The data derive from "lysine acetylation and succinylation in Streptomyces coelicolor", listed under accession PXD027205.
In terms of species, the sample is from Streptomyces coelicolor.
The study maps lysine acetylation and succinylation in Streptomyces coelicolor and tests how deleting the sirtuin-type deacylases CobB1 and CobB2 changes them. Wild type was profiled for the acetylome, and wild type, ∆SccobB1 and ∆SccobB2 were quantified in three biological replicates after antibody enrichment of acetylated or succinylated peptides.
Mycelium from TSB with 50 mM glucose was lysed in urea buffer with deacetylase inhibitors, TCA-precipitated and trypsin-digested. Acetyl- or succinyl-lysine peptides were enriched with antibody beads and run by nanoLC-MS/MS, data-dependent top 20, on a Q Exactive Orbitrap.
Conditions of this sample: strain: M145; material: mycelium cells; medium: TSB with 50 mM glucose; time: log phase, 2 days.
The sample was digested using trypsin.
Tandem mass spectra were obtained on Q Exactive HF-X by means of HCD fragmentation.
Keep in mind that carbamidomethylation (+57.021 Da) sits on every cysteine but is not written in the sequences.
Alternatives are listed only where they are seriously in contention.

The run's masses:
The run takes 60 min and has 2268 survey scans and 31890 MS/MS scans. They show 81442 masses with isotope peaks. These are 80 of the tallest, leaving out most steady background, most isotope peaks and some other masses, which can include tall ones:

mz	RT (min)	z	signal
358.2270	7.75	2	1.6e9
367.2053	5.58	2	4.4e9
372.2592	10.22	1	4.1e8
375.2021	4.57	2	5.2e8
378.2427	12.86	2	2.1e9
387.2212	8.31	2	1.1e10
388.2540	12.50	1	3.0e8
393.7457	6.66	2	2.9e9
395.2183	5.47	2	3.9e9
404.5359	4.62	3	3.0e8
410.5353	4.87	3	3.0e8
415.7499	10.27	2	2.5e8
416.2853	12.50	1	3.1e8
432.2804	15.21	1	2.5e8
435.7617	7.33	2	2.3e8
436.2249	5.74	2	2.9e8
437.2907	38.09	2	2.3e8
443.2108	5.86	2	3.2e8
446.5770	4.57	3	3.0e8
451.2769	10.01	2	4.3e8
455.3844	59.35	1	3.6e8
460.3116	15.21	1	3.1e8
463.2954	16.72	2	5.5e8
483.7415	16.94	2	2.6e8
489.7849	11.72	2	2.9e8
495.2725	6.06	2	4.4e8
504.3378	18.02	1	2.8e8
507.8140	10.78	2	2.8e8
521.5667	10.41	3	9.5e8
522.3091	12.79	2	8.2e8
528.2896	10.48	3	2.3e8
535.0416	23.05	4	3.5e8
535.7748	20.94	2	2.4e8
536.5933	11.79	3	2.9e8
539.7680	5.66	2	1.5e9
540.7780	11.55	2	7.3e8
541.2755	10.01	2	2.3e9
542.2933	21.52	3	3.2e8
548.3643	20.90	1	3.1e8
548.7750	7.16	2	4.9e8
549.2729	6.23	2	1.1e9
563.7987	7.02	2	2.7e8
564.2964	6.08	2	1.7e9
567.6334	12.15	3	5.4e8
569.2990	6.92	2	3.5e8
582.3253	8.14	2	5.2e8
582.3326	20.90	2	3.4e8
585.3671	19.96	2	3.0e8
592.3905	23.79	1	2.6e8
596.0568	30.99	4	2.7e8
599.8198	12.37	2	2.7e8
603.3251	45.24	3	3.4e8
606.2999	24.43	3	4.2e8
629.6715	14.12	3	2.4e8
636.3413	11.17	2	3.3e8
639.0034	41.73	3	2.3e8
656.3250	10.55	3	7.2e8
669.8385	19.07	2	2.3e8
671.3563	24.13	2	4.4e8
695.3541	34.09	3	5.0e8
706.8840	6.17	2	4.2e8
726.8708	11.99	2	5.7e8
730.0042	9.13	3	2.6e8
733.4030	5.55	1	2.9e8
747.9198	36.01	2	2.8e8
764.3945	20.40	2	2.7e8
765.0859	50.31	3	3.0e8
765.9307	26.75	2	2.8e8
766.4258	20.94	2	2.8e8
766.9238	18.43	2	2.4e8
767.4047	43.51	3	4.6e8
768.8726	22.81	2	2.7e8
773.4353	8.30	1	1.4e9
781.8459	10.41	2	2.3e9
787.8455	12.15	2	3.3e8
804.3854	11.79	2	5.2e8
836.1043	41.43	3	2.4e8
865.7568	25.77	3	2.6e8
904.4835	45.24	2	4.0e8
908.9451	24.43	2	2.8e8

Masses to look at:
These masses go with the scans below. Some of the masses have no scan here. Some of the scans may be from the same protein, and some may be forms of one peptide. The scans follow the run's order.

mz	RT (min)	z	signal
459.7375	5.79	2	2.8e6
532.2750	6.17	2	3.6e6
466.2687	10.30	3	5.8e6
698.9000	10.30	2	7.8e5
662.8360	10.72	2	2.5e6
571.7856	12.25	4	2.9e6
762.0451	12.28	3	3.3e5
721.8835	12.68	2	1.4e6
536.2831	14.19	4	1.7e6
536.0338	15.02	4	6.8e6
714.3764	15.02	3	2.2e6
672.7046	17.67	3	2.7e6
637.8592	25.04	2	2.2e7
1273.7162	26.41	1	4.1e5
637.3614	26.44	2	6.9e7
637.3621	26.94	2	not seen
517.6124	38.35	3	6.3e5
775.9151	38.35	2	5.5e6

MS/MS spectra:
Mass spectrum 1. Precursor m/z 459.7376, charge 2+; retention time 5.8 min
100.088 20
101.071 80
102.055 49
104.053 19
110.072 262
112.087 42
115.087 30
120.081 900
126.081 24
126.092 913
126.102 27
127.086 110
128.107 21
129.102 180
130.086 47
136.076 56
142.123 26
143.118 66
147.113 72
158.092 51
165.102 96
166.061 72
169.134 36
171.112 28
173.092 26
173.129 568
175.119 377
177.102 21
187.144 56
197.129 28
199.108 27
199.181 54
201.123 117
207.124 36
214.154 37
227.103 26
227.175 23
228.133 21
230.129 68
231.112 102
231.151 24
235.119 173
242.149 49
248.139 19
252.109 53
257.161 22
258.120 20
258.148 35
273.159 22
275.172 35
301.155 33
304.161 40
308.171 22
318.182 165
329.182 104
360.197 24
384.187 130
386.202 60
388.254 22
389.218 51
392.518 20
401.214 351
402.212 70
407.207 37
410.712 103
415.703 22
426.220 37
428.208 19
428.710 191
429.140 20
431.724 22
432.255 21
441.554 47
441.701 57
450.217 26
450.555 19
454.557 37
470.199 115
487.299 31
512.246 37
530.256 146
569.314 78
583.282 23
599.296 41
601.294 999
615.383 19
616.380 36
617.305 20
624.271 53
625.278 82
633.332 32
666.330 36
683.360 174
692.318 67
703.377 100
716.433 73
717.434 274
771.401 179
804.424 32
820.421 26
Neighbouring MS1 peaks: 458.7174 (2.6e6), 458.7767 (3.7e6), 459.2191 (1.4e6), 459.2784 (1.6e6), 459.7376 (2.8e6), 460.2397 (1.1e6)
Peptide matches:
#1 FK(ac)AEPER (99%)
Marked peaks: y1+ at 175.119 | y2+ at 304.161 | y3+ at 401.214 | y4+ at 530.256 | y5+ at 601.294 | y6+ at 771.401 | y6++ at 386.202 | b2+ at 318.182 | b3+ at 389.218 | y1-NH3+ at 158.092 | y3-NH3+ at 384.187 | y4-H2O+ at 512.246 | y5-H2O+ at 583.282 | immonium E at 102.055 | immonium R-NH3 at 112.087 | immonium F at 120.081 | immonium K(ac)-NH3 at 126.092 | immonium K(ac) at 143.118

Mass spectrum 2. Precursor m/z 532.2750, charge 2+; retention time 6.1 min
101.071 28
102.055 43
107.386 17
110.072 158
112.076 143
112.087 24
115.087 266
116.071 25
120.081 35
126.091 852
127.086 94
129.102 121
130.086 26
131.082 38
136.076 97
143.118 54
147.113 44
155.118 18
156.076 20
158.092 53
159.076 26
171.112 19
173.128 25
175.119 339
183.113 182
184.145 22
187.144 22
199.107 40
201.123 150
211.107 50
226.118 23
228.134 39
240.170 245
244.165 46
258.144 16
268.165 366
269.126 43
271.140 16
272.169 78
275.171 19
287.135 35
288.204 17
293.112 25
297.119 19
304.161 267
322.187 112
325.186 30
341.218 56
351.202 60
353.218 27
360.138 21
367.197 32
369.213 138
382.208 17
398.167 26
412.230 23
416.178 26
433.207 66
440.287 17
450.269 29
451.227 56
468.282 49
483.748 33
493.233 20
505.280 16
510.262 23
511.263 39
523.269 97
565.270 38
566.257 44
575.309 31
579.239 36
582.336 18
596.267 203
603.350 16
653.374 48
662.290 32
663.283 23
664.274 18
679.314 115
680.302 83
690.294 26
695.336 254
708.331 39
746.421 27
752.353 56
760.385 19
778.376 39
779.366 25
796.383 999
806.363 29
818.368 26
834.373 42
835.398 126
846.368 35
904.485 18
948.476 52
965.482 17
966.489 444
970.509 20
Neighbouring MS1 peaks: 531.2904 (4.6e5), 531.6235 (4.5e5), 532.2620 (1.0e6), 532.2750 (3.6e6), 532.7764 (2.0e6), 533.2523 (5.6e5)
Peptide matches:
#1 PK(ac)TVYEER (99%)
Marked peaks: y1+ at 175.119 | y2+ at 304.161 | y3+ at 433.207 | y4+ at 596.267 | y5+ at 695.336 | y6+ at 796.383 | y7+ at 966.489 | y7++ at 483.748 | b2+ at 268.165 | b3+ at 369.213 | b4+ at 468.282 | b6+ at 760.385 | y1-NH3+ at 158.092 | y2-NH3+ at 287.135 | y3-NH3+ at 416.178 | y4-NH3+ at 579.239 | y6-H2O+ at 778.376 | y7-H2O+ at 948.476 | b3-H2O+ at 351.202 | b4-H2O+ at 450.269 | a2+ at 240.170 | a3+ at 341.218 | a4+ at 440.287 | p-H2O++ at 523.269 | internal TV-CO at 173.128 | internal TV-H2O at 183.113 | internal TV at 201.123 | internal YE at 293.112 | immonium E at 102.055 | immonium R-NH3 at 112.087 | immonium K(ac)-NH3 at 126.091 | immonium Y at 136.076 | immonium K(ac) at 143.118

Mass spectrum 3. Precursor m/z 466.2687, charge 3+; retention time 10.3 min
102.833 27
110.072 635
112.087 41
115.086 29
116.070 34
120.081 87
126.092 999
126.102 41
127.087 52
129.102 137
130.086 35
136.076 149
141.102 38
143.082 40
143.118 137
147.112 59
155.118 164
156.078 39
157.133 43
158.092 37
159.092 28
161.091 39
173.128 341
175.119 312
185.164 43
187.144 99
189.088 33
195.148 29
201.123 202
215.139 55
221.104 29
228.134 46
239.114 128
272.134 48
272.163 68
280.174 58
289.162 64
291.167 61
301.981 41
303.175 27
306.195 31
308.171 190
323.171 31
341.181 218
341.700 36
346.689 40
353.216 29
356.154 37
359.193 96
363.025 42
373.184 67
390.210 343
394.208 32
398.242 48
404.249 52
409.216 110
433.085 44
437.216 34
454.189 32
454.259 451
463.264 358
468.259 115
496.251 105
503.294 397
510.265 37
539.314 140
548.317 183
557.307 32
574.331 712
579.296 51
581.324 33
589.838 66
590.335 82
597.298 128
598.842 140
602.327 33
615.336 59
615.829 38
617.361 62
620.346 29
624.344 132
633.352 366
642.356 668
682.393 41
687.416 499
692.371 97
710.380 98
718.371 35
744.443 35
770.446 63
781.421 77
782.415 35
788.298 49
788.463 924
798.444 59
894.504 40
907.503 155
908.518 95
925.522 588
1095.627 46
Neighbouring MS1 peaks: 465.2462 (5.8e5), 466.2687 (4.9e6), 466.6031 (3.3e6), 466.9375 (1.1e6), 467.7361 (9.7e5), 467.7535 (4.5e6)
Peptide matches:
#1 ISTK(ac)HTLALTNR (99%)
Marked peaks: y1+ at 175.119 | y2+ at 289.162 | y3+ at 390.210 | y4+ at 503.294 | y5+ at 574.331 | y6+ at 687.416 | y7+ at 788.463 | y8+ at 925.522 | y8++ at 463.264 | y9+ at 1095.627 | y9++ at 548.317 | y10++ at 598.842 | y11++ at 642.356 | b2+ at 201.123 | b6+ at 710.380 | b8+ at 894.504 | y1-NH3+ at 158.092 | y2-NH3+ at 272.134 | y3-NH3+ at 373.184 | y5-NH3+ at 557.307 | y7-H2O+ at 770.446 | y8-H2O+ at 907.503 | y9-H2O++ at 539.314 | y10-H2O++ at 589.838 | y11-H2O++ at 633.352 | b6-H2O+ at 692.371 | b6-H2O++ at 346.689 | a2+ at 173.128 | a6+ at 682.393 | internal ST-CO at 161.091 | internal TL-CO at 187.144 | internal ST at 189.088 | internal TL at 215.139 | internal HT-H2O at 221.104 | internal HT at 239.114 | internal K(ac)H-CO at 280.174 | internal K(ac)H at 308.171 | internal STK(ac)-H2O at 341.181 | internal STK(ac) at 359.193 | internal STK(ac)H at 496.251 | internal TK(ac)HT at 510.265 | immonium H at 110.072 | immonium R-NH3 at 112.087 | immonium K(ac)-NH3 at 126.092 | immonium K(ac) at 143.118 | y10-H2O++ iso1 at 590.335

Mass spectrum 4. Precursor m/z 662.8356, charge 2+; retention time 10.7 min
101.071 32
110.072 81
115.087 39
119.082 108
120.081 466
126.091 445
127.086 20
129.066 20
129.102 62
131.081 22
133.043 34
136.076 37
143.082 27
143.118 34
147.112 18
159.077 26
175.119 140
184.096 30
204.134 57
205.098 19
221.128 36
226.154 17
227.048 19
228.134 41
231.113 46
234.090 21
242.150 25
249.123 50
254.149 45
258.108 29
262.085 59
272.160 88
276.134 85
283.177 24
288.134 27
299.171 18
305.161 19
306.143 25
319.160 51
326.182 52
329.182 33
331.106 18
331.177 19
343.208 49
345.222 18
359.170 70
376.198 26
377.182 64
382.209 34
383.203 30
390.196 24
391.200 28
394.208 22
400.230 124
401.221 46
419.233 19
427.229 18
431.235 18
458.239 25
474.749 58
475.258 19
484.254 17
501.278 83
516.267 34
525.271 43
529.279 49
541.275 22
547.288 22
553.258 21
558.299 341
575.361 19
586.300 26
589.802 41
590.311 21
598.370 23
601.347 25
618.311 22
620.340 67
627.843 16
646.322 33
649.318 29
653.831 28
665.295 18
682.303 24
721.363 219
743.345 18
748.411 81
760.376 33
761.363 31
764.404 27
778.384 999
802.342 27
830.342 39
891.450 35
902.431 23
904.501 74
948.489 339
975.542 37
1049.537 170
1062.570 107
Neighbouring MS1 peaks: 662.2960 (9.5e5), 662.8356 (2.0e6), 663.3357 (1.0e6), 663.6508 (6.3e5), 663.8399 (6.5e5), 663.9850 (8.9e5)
Peptide matches:
#1 AGFTK(ac)GYGTGPAR (99%)
Marked peaks: y1+ at 175.119 | y3+ at 343.208 | y4+ at 400.230 | y5+ at 501.278 | y6+ at 558.299 | y7+ at 721.363 | y8+ at 778.384 | y9+ at 948.489 | y9++ at 474.749 | y10+ at 1049.537 | y10++ at 525.271 | b2+ at 129.066 | b3+ at 276.134 | b4+ at 377.182 | b5+ at 547.288 | y3-NH3+ at 326.182 | y4-NH3+ at 383.203 | y5-NH3+ at 484.254 | y6-NH3+ at 541.275 | y8-H2O+ at 760.376 | y8-NH3+ at 761.363 | y10-H2O++ at 516.267 | y11-H2O++ at 589.802 | y12-H2O++ at 618.311 | b4-H2O+ at 359.170 | b5-H2O+ at 529.279 | b6-H2O+ at 586.300 | a2+ at 101.071 | p-H2O++ at 653.831 | internal GT-CO at 131.081 | internal GT at 159.077 | internal GF at 205.098 | internal FT-CO at 221.128 | internal K(ac)G at 228.134 | internal FT-H2O at 231.113 | internal FT at 249.123 | internal TK(ac)-H2O at 254.149 | internal TK(ac) at 272.160 | internal GFT-H2O at 288.134 | internal GFT at 306.143 | internal TK(ac)G at 329.182 | internal K(ac)GY at 391.200 | immonium F at 120.081 | immonium K(ac)-NH3 at 126.091 | immonium Y at 136.076 | immonium K(ac) at 143.118

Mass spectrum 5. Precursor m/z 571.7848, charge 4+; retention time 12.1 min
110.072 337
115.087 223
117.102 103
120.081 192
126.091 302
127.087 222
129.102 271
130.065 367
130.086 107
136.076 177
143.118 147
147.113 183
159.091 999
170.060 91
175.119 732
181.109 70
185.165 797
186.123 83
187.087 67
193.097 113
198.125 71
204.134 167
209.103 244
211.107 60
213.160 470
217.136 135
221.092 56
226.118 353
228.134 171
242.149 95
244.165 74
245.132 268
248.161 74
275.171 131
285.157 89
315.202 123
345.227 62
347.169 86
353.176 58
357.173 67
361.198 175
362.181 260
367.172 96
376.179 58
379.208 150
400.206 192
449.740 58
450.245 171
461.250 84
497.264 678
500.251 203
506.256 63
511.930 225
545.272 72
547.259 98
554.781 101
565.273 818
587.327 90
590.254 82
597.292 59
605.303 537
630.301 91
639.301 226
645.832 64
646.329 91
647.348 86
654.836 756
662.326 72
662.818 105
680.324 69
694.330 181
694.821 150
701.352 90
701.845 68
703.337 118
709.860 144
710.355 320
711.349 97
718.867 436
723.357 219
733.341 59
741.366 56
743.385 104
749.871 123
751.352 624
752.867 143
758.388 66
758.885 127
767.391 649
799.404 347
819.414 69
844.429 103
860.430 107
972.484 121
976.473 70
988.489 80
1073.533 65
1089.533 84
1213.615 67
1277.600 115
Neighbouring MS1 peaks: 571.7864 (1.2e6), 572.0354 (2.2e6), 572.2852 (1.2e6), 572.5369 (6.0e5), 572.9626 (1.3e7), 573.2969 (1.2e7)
Peptide matches:
#1 HAK(ac)ADWPQVTDHERPLADR (98%)
Marked peaks: y1+ at 175.119 | y8++ at 497.264 | y9++ at 554.781 | y10++ at 605.303 | y11++ at 654.836 | y12++ at 718.867 | y13++ at 767.391 | y13+++ at 511.930 | y14++ at 860.430 | b2+ at 209.103 | b3+ at 379.208 | b4+ at 450.245 | b5+ at 565.273 | b6+ at 751.352 | b6++ at 376.179 | y11-H2O++ at 645.832 | y11-NH3++ at 646.329 | y12-H2O++ at 709.860 | y12-NH3++ at 710.355 | y13-H2O++ at 758.388 | y13-NH3++ at 758.885 | b3-H2O+ at 361.198 | b3-NH3+ at 362.181 | b5-H2O+ at 547.259 | b6-H2O+ at 733.341 | b6-H2O++ at 367.172 | a2+ at 181.109 | a6+ at 723.357 | internal PQ-CO at 198.125 | internal PQ at 226.118 | internal QV at 228.134 | internal AK(ac) at 242.149 | immonium H at 110.072 | immonium K(ac)-NH3 at 126.091 | immonium K(ac) at 143.118 | immonium W at 159.091

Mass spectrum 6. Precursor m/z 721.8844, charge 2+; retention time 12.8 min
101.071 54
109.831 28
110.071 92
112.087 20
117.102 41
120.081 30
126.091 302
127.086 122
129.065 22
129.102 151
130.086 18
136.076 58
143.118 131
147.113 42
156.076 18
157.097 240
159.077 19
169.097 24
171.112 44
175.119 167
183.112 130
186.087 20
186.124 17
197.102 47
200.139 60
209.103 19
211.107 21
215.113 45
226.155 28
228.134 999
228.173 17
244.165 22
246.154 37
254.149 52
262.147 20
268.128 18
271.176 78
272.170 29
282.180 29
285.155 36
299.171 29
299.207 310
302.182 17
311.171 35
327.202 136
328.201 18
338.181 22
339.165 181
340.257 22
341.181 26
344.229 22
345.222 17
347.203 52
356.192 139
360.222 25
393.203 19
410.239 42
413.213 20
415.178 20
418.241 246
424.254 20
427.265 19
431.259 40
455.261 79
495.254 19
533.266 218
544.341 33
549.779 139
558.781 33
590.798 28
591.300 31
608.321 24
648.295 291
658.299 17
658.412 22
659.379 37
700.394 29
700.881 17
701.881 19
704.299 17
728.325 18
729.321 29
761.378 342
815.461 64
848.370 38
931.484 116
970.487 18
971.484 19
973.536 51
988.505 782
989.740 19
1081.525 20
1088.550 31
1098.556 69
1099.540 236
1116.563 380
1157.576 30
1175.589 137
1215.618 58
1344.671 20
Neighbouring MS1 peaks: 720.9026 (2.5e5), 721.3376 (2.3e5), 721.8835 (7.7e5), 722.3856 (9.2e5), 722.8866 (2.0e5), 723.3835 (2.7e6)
Peptide matches:
#1 VGAVQGK(ac)IDDATAR (99%)
Marked peaks: y1+ at 175.119 | y2+ at 246.154 | y3+ at 347.203 | y4+ at 418.241 | y5+ at 533.266 | y6+ at 648.295 | y7+ at 761.378 | y8+ at 931.484 | y9+ at 988.505 | y10+ at 1116.563 | y10++ at 558.781 | y11++ at 608.321 | b2+ at 157.097 | b3+ at 228.134 | b4+ at 327.202 | b5+ at 455.261 | y9-H2O+ at 970.487 | y9-NH3+ at 971.484 | y10-H2O+ at 1098.556 | y10-NH3+ at 1099.540 | y10-H2O++ at 549.779 | b6-NH3+ at 495.254 | b12-NH3++ at 590.798 | a2+ at 129.102 | a3+ at 200.139 | a4+ at 299.207 | a5+ at 427.265 | internal GA at 129.065 | internal AV at 171.112 | internal QG at 186.087 | internal VQG at 285.155 | internal AVQ at 299.171 | internal QGK(ac) at 356.192 | immonium Q at 101.071 | immonium R-NH3 at 112.087 | immonium K(ac)-NH3 at 126.091 | immonium K(ac) at 143.118 | b12-NH3++ iso1 at 591.300

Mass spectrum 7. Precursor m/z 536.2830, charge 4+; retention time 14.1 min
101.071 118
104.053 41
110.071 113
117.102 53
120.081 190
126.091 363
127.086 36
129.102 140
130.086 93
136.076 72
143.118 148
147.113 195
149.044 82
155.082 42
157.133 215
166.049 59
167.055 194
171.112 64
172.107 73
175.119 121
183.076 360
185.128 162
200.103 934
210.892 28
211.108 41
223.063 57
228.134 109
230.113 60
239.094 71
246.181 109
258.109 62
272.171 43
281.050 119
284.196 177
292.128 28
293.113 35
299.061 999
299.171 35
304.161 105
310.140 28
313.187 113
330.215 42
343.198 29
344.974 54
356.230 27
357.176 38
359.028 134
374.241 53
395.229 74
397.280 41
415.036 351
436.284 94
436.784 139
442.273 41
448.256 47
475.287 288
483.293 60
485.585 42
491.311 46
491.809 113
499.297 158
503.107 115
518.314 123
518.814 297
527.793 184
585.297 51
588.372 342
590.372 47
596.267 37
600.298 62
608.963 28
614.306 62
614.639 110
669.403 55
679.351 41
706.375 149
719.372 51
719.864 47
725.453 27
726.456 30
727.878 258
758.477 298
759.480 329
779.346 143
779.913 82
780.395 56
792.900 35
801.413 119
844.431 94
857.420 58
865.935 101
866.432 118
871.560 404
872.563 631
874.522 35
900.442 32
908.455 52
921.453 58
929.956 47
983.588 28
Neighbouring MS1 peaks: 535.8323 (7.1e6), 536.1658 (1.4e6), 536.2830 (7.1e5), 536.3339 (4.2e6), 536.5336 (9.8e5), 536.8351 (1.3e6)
Compared with scan 2, this peptide measures about 1078.57 Da heavier. Recurring here: scan 2's y1+, y2+ and y4+.
Peptide matches:
#1 LAVQEFPHRPK(carb)TVYEER (65%)
Marked peaks: y1+ at 175.119 | y2+ at 304.161 | y4+ at 596.267 | y10++ at 679.351 | y11++ at 727.878 | y11+++ at 485.585 | y12++ at 801.413 | y13++ at 865.935 | y14++ at 929.956 | b2+ at 185.128 | b3+ at 284.196 | y12-NH3++ at 792.900 | y13-NH3++ at 857.420 | y14-NH3++ at 921.453 | b4-NH3+ at 395.229 | a2+ at 157.133 | immonium Q at 101.071 | immonium H at 110.071 | immonium F at 120.081 | immonium Y at 136.076 | y13++ iso1 at 866.432

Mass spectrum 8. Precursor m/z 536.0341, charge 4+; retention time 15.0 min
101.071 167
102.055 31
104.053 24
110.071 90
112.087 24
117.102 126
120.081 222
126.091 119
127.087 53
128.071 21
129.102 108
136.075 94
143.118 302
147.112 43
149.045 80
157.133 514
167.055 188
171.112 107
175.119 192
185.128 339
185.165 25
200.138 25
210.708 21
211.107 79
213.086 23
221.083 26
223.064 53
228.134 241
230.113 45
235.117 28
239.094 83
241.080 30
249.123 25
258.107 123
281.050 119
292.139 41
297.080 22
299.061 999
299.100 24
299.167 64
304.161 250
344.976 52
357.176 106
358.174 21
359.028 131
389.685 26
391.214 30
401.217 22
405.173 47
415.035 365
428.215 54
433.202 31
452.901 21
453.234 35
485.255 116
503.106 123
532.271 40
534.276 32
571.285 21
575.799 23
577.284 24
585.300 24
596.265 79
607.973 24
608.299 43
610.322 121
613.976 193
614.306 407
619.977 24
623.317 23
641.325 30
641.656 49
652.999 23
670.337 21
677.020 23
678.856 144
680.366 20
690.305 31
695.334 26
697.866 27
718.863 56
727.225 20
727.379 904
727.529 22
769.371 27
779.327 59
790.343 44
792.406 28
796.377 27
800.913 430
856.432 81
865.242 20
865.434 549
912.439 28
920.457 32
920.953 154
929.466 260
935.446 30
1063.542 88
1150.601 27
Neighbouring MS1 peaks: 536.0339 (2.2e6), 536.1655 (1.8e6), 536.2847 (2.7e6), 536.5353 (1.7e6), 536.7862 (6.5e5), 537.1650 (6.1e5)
Against scan 2, the neutral mass is about 1077.57 Da heavier. Recurring here: scan 2's y1+, y2+, y3+, y4+, y5+ and y6+.
Peptide matches:
#1 LAVQEFPHRPK(ac)TVYEER (99%)
Marked peaks: y1+ at 175.119 | y2+ at 304.161 | y3+ at 433.202 | y4+ at 596.265 | y5+ at 695.334 | y6+ at 796.377 | y8+ at 1063.542 | y8++ at 532.271 | y9++ at 610.322 | y10++ at 678.856 | y10+++ at 452.901 | y11++ at 727.379 | y11+++ at 485.255 | y12++ at 800.913 | y12+++ at 534.276 | y13++ at 865.434 | y14++ at 929.466 | y14+++ at 619.977 | y15+++ at 652.999 | b2+ at 185.128 | y6-H2O++ at 389.685 | y10-NH3++ at 670.337 | y11-NH3++ at 718.863 | y12-NH3++ at 792.406 | y13-H2O++ at 856.432 | y14-H2O++ at 920.457 | y14-NH3++ at 920.953 | b8-NH3++ at 453.234 | a2+ at 157.133 | internal AV at 171.112 | internal VQ-CO at 200.138 | internal VQ at 228.134 | internal QE-CO at 230.113 | internal PH at 235.117 | internal QE at 258.107 | internal VQE at 357.176 | internal QEF at 405.173 | internal AVQE at 428.215 | immonium Q at 101.071 | immonium E at 102.055 | immonium H at 110.071 | immonium R-NH3 at 112.087 | immonium F at 120.081 | immonium K(ac)-NH3 at 126.091 | immonium Y at 136.075 | immonium K(ac) at 143.118

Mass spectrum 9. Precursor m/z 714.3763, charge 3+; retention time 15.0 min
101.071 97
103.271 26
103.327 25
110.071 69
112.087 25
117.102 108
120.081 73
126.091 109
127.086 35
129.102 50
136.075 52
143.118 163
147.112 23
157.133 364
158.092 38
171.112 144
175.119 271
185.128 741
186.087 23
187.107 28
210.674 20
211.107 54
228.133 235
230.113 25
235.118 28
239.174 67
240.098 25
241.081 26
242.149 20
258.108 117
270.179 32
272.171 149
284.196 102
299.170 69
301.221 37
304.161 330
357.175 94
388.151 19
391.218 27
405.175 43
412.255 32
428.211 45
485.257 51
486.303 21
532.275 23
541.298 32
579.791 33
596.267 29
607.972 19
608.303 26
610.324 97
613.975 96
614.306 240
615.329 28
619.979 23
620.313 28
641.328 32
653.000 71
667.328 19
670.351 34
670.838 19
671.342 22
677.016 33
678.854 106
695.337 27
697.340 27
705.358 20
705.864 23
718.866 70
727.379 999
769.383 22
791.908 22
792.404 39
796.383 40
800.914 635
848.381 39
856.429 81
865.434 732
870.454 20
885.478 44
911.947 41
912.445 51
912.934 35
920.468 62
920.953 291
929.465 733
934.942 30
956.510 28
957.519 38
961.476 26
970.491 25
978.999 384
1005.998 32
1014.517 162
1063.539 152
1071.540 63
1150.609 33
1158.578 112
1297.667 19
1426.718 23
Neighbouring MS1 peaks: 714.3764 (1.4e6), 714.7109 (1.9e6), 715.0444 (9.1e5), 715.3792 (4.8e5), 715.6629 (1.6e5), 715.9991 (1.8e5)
Same neutral mass as scan 8, in a different charge state and at about the same time. Recurring here: that scan's y9++, y10++, y11++, y12++, y13++, y14++, y14+++ and y15+++.
Peptide matches:
#1 LAVQEFPHRPK(ac)TVYEER (99%)
Marked peaks: y1+ at 175.119 | y2+ at 304.161 | y4+ at 596.267 | y5+ at 695.337 | y6+ at 796.383 | y8+ at 1063.539 | y8++ at 532.275 | y9++ at 610.324 | y10++ at 678.854 | y11++ at 727.379 | y12++ at 800.914 | y13++ at 865.434 | y14++ at 929.465 | y14+++ at 619.979 | y15++ at 978.999 | y15+++ at 653.000 | y16++ at 1014.517 | b2+ at 185.128 | b3+ at 284.196 | b4+ at 412.255 | b5+ at 541.298 | y1-NH3+ at 158.092 | y11-NH3++ at 718.866 | y12-H2O++ at 791.908 | y12-NH3++ at 792.404 | y13-H2O++ at 856.429 | y14-H2O++ at 920.468 | y14-NH3++ at 920.953 | y15-NH3++ at 970.491 | y16-NH3++ at 1005.998 | b6-H2O+ at 670.351 | b6-NH3+ at 671.342 | a2+ at 157.133 | internal AV at 171.112 | internal VQ at 228.133 | internal QE-CO at 230.113 | internal PH at 235.118 | internal QE-H2O at 240.098 | internal QE at 258.108 | internal AVQ at 299.170 | internal VQE at 357.175 | internal PHR at 391.218 | internal QEF at 405.175 | internal AVQE at 428.211 | immonium Q at 101.071 | immonium H at 110.071 | immonium R-NH3 at 112.087 | immonium F at 120.081 | immonium K(ac)-NH3 at 126.091 | immonium Y at 136.075 | immonium K(ac) at 143.118 | y14+++ iso1 at 620.313

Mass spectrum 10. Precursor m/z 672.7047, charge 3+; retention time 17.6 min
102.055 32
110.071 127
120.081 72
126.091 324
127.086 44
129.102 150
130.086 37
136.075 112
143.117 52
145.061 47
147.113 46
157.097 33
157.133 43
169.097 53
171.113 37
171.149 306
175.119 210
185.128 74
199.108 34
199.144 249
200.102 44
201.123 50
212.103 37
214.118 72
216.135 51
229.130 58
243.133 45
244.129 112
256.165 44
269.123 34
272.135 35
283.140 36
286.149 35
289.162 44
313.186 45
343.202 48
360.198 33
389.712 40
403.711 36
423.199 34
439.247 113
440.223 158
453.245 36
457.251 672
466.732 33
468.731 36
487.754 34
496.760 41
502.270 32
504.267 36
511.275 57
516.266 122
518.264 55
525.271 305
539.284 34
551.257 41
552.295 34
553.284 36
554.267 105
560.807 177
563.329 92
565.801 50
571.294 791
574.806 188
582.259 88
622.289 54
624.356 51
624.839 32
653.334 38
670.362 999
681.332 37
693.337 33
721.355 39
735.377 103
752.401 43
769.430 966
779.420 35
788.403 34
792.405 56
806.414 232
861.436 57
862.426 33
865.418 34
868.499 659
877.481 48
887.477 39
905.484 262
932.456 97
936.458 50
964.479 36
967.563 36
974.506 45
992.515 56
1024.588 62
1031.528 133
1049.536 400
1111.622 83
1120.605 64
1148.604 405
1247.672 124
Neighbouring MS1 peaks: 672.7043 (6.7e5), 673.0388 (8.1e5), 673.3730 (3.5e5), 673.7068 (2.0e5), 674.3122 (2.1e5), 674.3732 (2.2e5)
Peptide matches:
#1 LAAK(ac)HGDAVSGVVVVNPANR (99%)
Marked peaks: y1+ at 175.119 | y2+ at 289.162 | y3+ at 360.198 | y4+ at 457.251 | y4++ at 229.130 | y5+ at 571.294 | y5++ at 286.149 | y6+ at 670.362 | y7+ at 769.430 | y8+ at 868.499 | y9+ at 967.563 | y10+ at 1024.588 | y11+ at 1111.622 | b2+ at 185.128 | b3+ at 256.165 | b5+ at 563.329 | b7+ at 735.377 | b8+ at 806.414 | b8++ at 403.711 | b9+ at 905.484 | b9++ at 453.245 | b10+ at 992.515 | b10++ at 496.760 | b11+ at 1049.536 | b11++ at 525.271 | b12+ at 1148.604 | b12++ at 574.806 | b13+ at 1247.672 | y2-NH3+ at 272.135 | y4-NH3+ at 440.223 | y5-NH3+ at 554.267 | y6-NH3+ at 653.334 | y7-NH3+ at 752.401 | b8-H2O+ at 788.403 | b9-H2O+ at 887.477 | b10-H2O+ at 974.506 | b10-H2O++ at 487.754 | b11-H2O+ at 1031.528 | b11-H2O++ at 516.266 | b12-H2O++ at 565.801 | a2+ at 157.133 | a12+ at 1120.605 | internal GV-CO at 129.102 | internal SG at 145.061 | internal GV at 157.097 | internal PA at 169.097 | internal AV at 171.113 | internal VV-CO at 171.149 | internal VV at 199.144 | internal NP at 212.103 | internal VN at 214.118 | internal VSG at 244.129 | internal NPA at 283.140 | internal AAK(ac) at 313.186 | immonium H at 110.071 | immonium K(ac)-NH3 at 126.091 | immonium K(ac) at 143.117

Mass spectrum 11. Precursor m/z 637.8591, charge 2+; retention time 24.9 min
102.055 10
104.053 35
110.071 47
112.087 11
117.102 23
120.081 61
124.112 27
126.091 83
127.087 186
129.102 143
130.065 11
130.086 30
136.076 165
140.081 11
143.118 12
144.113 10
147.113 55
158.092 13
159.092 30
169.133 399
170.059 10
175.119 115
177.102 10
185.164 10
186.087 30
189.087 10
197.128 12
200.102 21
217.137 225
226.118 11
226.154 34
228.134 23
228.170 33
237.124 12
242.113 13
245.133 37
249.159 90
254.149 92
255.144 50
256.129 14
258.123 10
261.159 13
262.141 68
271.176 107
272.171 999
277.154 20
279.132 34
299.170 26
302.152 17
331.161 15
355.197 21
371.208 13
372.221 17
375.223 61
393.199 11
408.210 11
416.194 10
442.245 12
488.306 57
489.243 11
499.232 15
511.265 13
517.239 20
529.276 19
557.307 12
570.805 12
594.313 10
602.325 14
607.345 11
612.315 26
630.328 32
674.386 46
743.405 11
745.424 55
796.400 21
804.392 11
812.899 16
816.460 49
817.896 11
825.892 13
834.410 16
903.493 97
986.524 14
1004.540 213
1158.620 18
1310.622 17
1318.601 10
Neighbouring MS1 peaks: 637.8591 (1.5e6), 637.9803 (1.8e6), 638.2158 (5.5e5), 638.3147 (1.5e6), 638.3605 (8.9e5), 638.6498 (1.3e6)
Peptide matches:
#1 VK(carb)TSAAWLIDK (90%)
Marked peaks: y1+ at 147.113 | y2+ at 262.141 | y3+ at 375.223 | y4+ at 488.306 | y5+ at 674.386 | y6+ at 745.424 | y7+ at 816.460 | y8+ at 903.493 | y9+ at 1004.540 | b2+ at 271.176 | b3+ at 372.221 | y1-H2O+ at 129.102 | y1-NH3+ at 130.086 | y9-H2O+ at 986.524 | y10-NH3+ at 1158.620 | b2-NH3+ at 254.149 | b3-NH3+ at 355.197 | internal TSAA at 331.161 | internal AWL at 371.208 | internal SAAW at 416.194 | internal AAWL at 442.245 | immonium W at 159.092

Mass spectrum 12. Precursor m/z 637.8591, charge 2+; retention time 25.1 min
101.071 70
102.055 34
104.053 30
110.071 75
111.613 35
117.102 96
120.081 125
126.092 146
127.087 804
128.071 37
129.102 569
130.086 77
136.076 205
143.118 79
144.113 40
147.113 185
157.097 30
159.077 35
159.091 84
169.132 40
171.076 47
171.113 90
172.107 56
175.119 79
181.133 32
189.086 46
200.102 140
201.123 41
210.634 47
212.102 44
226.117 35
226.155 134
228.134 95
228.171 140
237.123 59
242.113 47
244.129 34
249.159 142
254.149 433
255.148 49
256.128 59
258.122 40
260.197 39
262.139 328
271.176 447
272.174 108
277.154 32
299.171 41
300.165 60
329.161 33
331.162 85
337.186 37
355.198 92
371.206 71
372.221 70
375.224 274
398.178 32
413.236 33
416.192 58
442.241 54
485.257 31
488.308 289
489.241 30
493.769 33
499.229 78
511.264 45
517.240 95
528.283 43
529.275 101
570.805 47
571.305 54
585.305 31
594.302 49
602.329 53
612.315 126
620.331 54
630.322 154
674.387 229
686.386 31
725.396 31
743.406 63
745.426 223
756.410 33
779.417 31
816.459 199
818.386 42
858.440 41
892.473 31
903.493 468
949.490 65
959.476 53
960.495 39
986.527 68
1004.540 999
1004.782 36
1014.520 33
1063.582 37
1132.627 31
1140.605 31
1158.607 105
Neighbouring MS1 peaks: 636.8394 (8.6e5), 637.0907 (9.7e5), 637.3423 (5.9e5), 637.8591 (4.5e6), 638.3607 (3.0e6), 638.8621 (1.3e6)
The same precursor as scan 11 and at about the same time. Recurring here: scan 11's y2+, y3+, y4+, y5+, y6+, y7+, y8+ and y9+.
Peptide matches:
#1 VK(carb)TSAAWLIDK (90%)
Marked peaks: y1+ at 147.113 | y2+ at 262.139 | y3+ at 375.224 | y4+ at 488.308 | y5+ at 674.387 | y6+ at 745.426 | y7+ at 816.459 | y8+ at 903.493 | y9+ at 1004.540 | b2+ at 271.176 | b3+ at 372.221 | y1-H2O+ at 129.102 | y1-NH3+ at 130.086 | y2-H2O+ at 244.129 | y9-H2O+ at 986.527 | y9-H2O++ at 493.769 | y10-NH3+ at 1158.607 | b2-NH3+ at 254.149 | b3-NH3+ at 355.198 | b8-NH3++ at 442.241 | internal SA at 159.077 | internal TS-H2O at 171.076 | internal TS at 189.086 | internal AW at 258.122 | internal AAW at 329.161 | internal TSAA at 331.162 | internal AWL at 371.206 | internal SAAW at 416.192 | internal WLID at 528.283 | immonium W at 159.091

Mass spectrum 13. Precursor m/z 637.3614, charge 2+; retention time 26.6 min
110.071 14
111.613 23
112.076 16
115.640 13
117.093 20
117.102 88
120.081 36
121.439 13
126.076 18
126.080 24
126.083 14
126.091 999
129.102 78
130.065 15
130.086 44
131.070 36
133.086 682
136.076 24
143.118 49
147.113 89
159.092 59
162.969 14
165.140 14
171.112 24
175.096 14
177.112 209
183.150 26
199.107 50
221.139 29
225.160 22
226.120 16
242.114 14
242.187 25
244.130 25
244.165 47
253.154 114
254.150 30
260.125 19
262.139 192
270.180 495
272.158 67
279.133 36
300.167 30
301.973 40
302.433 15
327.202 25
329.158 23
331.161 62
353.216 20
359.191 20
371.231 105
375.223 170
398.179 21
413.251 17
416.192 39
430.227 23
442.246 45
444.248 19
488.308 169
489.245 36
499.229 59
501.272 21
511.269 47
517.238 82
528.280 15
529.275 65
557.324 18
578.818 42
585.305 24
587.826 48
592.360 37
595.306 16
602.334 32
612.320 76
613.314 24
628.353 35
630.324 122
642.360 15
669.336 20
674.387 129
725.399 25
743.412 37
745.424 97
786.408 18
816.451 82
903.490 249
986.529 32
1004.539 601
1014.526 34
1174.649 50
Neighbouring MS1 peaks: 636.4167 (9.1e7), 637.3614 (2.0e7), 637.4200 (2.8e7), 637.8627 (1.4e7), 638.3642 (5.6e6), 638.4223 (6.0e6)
Against scan 11, the neutral mass is about 1.00 Da lighter. The peaks in common include that scan's y1+, y2+, y3+, y4+, y5+, y6+, y8+ and y9+. Moved by the same mass: scan 11's b2+ to 270.180, b3+ to 371.231.
Peptide matches:
#1 VK(ac)TSAAWLIDK (99%)
Marked peaks: y1+ at 147.113 | y2+ at 262.139 | y3+ at 375.223 | y4+ at 488.308 | y5+ at 674.387 | y6+ at 745.424 | y8+ at 903.490 | y9+ at 1004.539 | y10+ at 1174.649 | y10++ at 587.826 | b2+ at 270.180 | b3+ at 371.231 | b7+ at 786.408 | y1-H2O+ at 129.102 | y1-NH3+ at 130.086 | y2-H2O+ at 244.130 | y9-H2O+ at 986.529 | y10-H2O++ at 578.818 | b2-NH3+ at 253.154 | b3-H2O+ at 353.216 | a2+ at 242.187 | p-H2O++ at 628.353 | internal TSA-H2O at 242.114 | internal K(ac)T-CO at 244.165 | internal K(ac)T-H2O at 254.150 | internal TSA at 260.125 | internal K(ac)T at 272.158 | internal AAW at 329.158 | internal TSAA at 331.161 | internal K(ac)TS at 359.191 | internal WLI at 413.251 | internal SAAW at 416.192 | internal K(ac)TSA at 430.227 | internal AAWL at 442.246 | internal WLID at 528.280 | immonium K(ac)-NH3 at 126.091 | immonium K(ac) at 143.118 | immonium W at 159.092

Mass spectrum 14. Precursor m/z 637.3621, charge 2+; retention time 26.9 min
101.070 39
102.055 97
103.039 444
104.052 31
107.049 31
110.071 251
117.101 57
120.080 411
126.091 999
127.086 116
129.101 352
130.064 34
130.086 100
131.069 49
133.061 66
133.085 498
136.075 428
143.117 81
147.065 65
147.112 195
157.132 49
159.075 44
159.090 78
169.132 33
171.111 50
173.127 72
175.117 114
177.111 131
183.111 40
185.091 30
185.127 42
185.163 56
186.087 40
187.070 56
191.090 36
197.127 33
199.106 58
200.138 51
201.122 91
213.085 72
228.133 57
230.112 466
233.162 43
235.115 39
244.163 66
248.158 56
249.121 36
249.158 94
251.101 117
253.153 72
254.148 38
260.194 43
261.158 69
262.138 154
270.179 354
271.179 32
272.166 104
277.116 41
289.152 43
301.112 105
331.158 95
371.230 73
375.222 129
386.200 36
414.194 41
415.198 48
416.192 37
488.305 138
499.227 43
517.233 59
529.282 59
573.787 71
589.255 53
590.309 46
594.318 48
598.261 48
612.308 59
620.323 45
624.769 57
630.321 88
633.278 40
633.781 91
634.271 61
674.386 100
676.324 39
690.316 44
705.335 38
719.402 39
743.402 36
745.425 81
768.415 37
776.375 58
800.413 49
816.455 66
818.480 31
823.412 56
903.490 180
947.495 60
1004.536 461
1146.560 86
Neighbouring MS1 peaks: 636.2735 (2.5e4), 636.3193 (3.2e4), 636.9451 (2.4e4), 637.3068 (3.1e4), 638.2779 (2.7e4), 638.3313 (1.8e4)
Same precursor as scan 13 and at about the same time. Recurring here: that scan's y1+, y2+, y3+, y4+, y5+, y6+, y8+ and y9+.
Peptide matches:
#1 VK(ac)TSAAWLIDK (99%)
Marked peaks: y1+ at 147.112 | y2+ at 262.138 | y3+ at 375.222 | y4+ at 488.305 | y5+ at 674.386 | y6+ at 745.425 | y7+ at 816.455 | y8+ at 903.490 | y9+ at 1004.536 | b2+ at 270.179 | b3+ at 371.230 | y1-H2O+ at 129.101 | y1-NH3+ at 130.086 | b2-NH3+ at 253.153 | internal SAA at 230.112 | internal TSAA at 331.158 | internal SAAW at 416.192 | immonium K(ac)-NH3 at 126.091 | immonium K(ac) at 143.117 | immonium W at 159.090

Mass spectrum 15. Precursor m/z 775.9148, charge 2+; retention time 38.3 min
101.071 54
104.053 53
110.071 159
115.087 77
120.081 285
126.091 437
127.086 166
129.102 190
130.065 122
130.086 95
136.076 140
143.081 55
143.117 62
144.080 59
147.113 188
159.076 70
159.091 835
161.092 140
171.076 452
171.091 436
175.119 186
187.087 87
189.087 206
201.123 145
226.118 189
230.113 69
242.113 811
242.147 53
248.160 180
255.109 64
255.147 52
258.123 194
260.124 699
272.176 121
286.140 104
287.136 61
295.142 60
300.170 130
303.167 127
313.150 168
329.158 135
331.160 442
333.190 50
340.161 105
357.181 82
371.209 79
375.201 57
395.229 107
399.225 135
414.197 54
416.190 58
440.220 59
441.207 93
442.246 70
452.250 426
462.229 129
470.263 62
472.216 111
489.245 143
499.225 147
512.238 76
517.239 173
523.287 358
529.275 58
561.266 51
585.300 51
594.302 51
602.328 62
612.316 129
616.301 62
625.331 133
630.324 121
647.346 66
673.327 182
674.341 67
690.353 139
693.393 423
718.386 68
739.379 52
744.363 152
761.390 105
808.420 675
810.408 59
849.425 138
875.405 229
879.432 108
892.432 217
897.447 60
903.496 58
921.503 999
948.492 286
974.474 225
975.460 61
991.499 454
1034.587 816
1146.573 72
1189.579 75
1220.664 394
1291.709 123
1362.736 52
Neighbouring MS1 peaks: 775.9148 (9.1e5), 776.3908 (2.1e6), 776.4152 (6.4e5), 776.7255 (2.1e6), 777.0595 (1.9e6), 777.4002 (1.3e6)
Peptide matches:
#1 TSAAWLIDK(ac)AGFTK (99%)
Marked peaks: y1+ at 147.113 | y2+ at 248.160 | y3+ at 395.229 | y4+ at 452.250 | y5+ at 523.287 | y6+ at 693.393 | y7+ at 808.420 | y8+ at 921.503 | y9+ at 1034.587 | y10+ at 1220.664 | y11+ at 1291.709 | y12+ at 1362.736 | b2+ at 189.087 | b3+ at 260.124 | b4+ at 331.160 | b5+ at 517.239 | b6+ at 630.324 | y1-H2O+ at 129.102 | y1-NH3+ at 130.086 | y8-H2O+ at 903.496 | y10-NH3++ at 602.328 | b2-H2O+ at 171.076 | b3-H2O+ at 242.113 | b4-H2O+ at 313.150 | b5-H2O+ at 499.225 | b6-H2O+ at 612.316 | a2+ at 161.092 | a4+ at 303.167 | a5+ at 489.245 | internal AA-CO at 115.087 | internal AA at 143.081 | internal SA at 159.076 | internal SAA at 230.113 | internal AW at 258.123 | internal WL-CO at 272.176 | internal DK(ac) at 286.140 | internal WL at 300.170 | internal AAW at 329.158 | internal AWL at 371.209 | internal IDK(ac) at 399.225 | internal DK(ac)AG at 414.197 | internal SAAW at 416.190 | internal AAWL at 442.246 | internal IDK(ac)A at 470.263 | immonium F at 120.081 | immonium K(ac)-NH3 at 126.091 | immonium K(ac) at 143.117 | immonium W at 159.091

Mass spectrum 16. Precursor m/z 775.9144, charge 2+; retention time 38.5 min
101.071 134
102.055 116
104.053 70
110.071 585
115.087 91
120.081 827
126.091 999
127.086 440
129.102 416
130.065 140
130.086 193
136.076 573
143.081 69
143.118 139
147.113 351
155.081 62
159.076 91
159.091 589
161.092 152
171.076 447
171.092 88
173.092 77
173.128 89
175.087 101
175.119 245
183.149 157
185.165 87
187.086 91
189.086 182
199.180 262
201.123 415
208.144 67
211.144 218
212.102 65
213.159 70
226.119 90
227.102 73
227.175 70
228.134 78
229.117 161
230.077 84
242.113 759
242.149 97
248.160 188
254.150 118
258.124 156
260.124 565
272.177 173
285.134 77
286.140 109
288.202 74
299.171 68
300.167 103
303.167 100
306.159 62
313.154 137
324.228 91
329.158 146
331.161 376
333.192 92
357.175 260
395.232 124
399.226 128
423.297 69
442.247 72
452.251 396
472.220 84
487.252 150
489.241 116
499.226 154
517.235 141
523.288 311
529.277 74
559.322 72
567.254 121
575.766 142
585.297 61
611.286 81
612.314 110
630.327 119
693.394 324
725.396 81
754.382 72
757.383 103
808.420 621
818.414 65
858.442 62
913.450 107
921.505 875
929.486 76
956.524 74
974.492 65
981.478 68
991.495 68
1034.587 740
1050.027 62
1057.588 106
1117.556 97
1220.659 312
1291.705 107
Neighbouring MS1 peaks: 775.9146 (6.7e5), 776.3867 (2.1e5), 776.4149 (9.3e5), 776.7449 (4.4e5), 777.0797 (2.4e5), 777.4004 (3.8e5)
Same precursor as scan 15 and at about the same time. Recurring here: scan 15's y4+, y5+, y6+, y7+, y8+, y9+, y10+ and y11+.
Peptide matches:
#1 TSAAWLIDK(ac)AGFTK (99%)
Marked peaks: y1+ at 147.113 | y2+ at 248.160 | y3+ at 395.232 | y4+ at 452.251 | y5+ at 523.288 | y6+ at 693.394 | y7+ at 808.420 | y8+ at 921.505 | y9+ at 1034.587 | y10+ at 1220.659 | y11+ at 1291.705 | y13++ at 725.396 | b2+ at 189.086 | b3+ at 260.124 | b4+ at 331.161 | b5+ at 517.235 | b6+ at 630.327 | b8+ at 858.442 | y1-H2O+ at 129.102 | y1-NH3+ at 130.086 | b2-H2O+ at 171.076 | b3-H2O+ at 242.113 | b4-H2O+ at 313.154 | b5-H2O+ at 499.226 | b6-H2O+ at 612.314 | a2+ at 161.092 | a4+ at 303.167 | internal AA-CO at 115.087 | internal AA at 143.081 | internal SA at 159.076 | internal LI-CO at 199.180 | internal ID-CO at 201.123 | internal LI at 227.175 | internal ID at 229.117 | internal K(ac)A at 242.149 | internal AW at 258.124 | internal DK(ac) at 286.140 | internal K(ac)AG at 299.171 | internal DK(ac)A at 357.175 | internal IDK(ac) at 399.226 | internal AAWL at 442.247 | immonium F at 120.081 | immonium K(ac)-NH3 at 126.091 | immonium K(ac) at 143.118 | immonium W at 159.091

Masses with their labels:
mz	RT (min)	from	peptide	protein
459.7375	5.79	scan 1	FK(ac)AEPER	murB
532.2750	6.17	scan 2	PK(ac)TVYEER	Histidine phosphatase family protein (Q9S280)
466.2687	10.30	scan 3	ISTK(ac)HTLALTNR	murB
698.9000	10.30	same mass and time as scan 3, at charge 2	ISTK(ac)HTLALTNR	murB
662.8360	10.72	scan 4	AGFTK(ac)GYGTGPAR	murB
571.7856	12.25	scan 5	HAK(ac)ADWPQVTDHERPLADR	Histidine phosphatase family protein (Q9S280)
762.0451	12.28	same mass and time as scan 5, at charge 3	HAK(ac)ADWPQVTDHERPLADR	Histidine phosphatase family protein (Q9S280)
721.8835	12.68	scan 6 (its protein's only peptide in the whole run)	VGAVQGK(ac)IDDATAR	C4-type zinc ribbon domain-containing protein (Q9L013) (rests on one peptide)
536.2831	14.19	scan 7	LAVQEFPHRPK(carb)TVYEER (uncertain)	Histidine phosphatase family protein (Q9S280), if the peptide is right
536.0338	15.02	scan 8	LAVQEFPHRPK(ac)TVYEER	Histidine phosphatase family protein (Q9S280)
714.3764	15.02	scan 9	LAVQEFPHRPK(ac)TVYEER	Histidine phosphatase family protein (Q9S280)
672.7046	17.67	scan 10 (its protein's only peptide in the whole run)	LAAK(ac)HGDAVSGVVVVNPANR	Esterase/lipase (Q9S2M1) (rests on one peptide)
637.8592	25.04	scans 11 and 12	VK(carb)TSAAWLIDK	murB
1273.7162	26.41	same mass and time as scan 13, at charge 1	VK(ac)TSAAWLIDK	murB
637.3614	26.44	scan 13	VK(ac)TSAAWLIDK	murB
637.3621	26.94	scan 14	VK(ac)TSAAWLIDK	murB
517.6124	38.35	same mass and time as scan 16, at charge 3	TSAAWLIDK(ac)AGFTK	murB
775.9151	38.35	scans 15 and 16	TSAAWLIDK(ac)AGFTK	murB

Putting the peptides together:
- Scans 1, 3, 4, 11, 12, 13, 14, 15 and 16: 5 peptides of UDP-N-acetylenolpyruvoylglucosamine reductase (murB, Q9L0L7). These scans cover residues 196-202 and 310-345 of its 383 residues.
- Scans 2, 5, 8 and 9: 3 peptides of Histidine phosphatase family protein (SCO1809, Q9S280). These scans cover residues 14-32 and 68-84 of its 172 residues. Scan 7 may belong here too.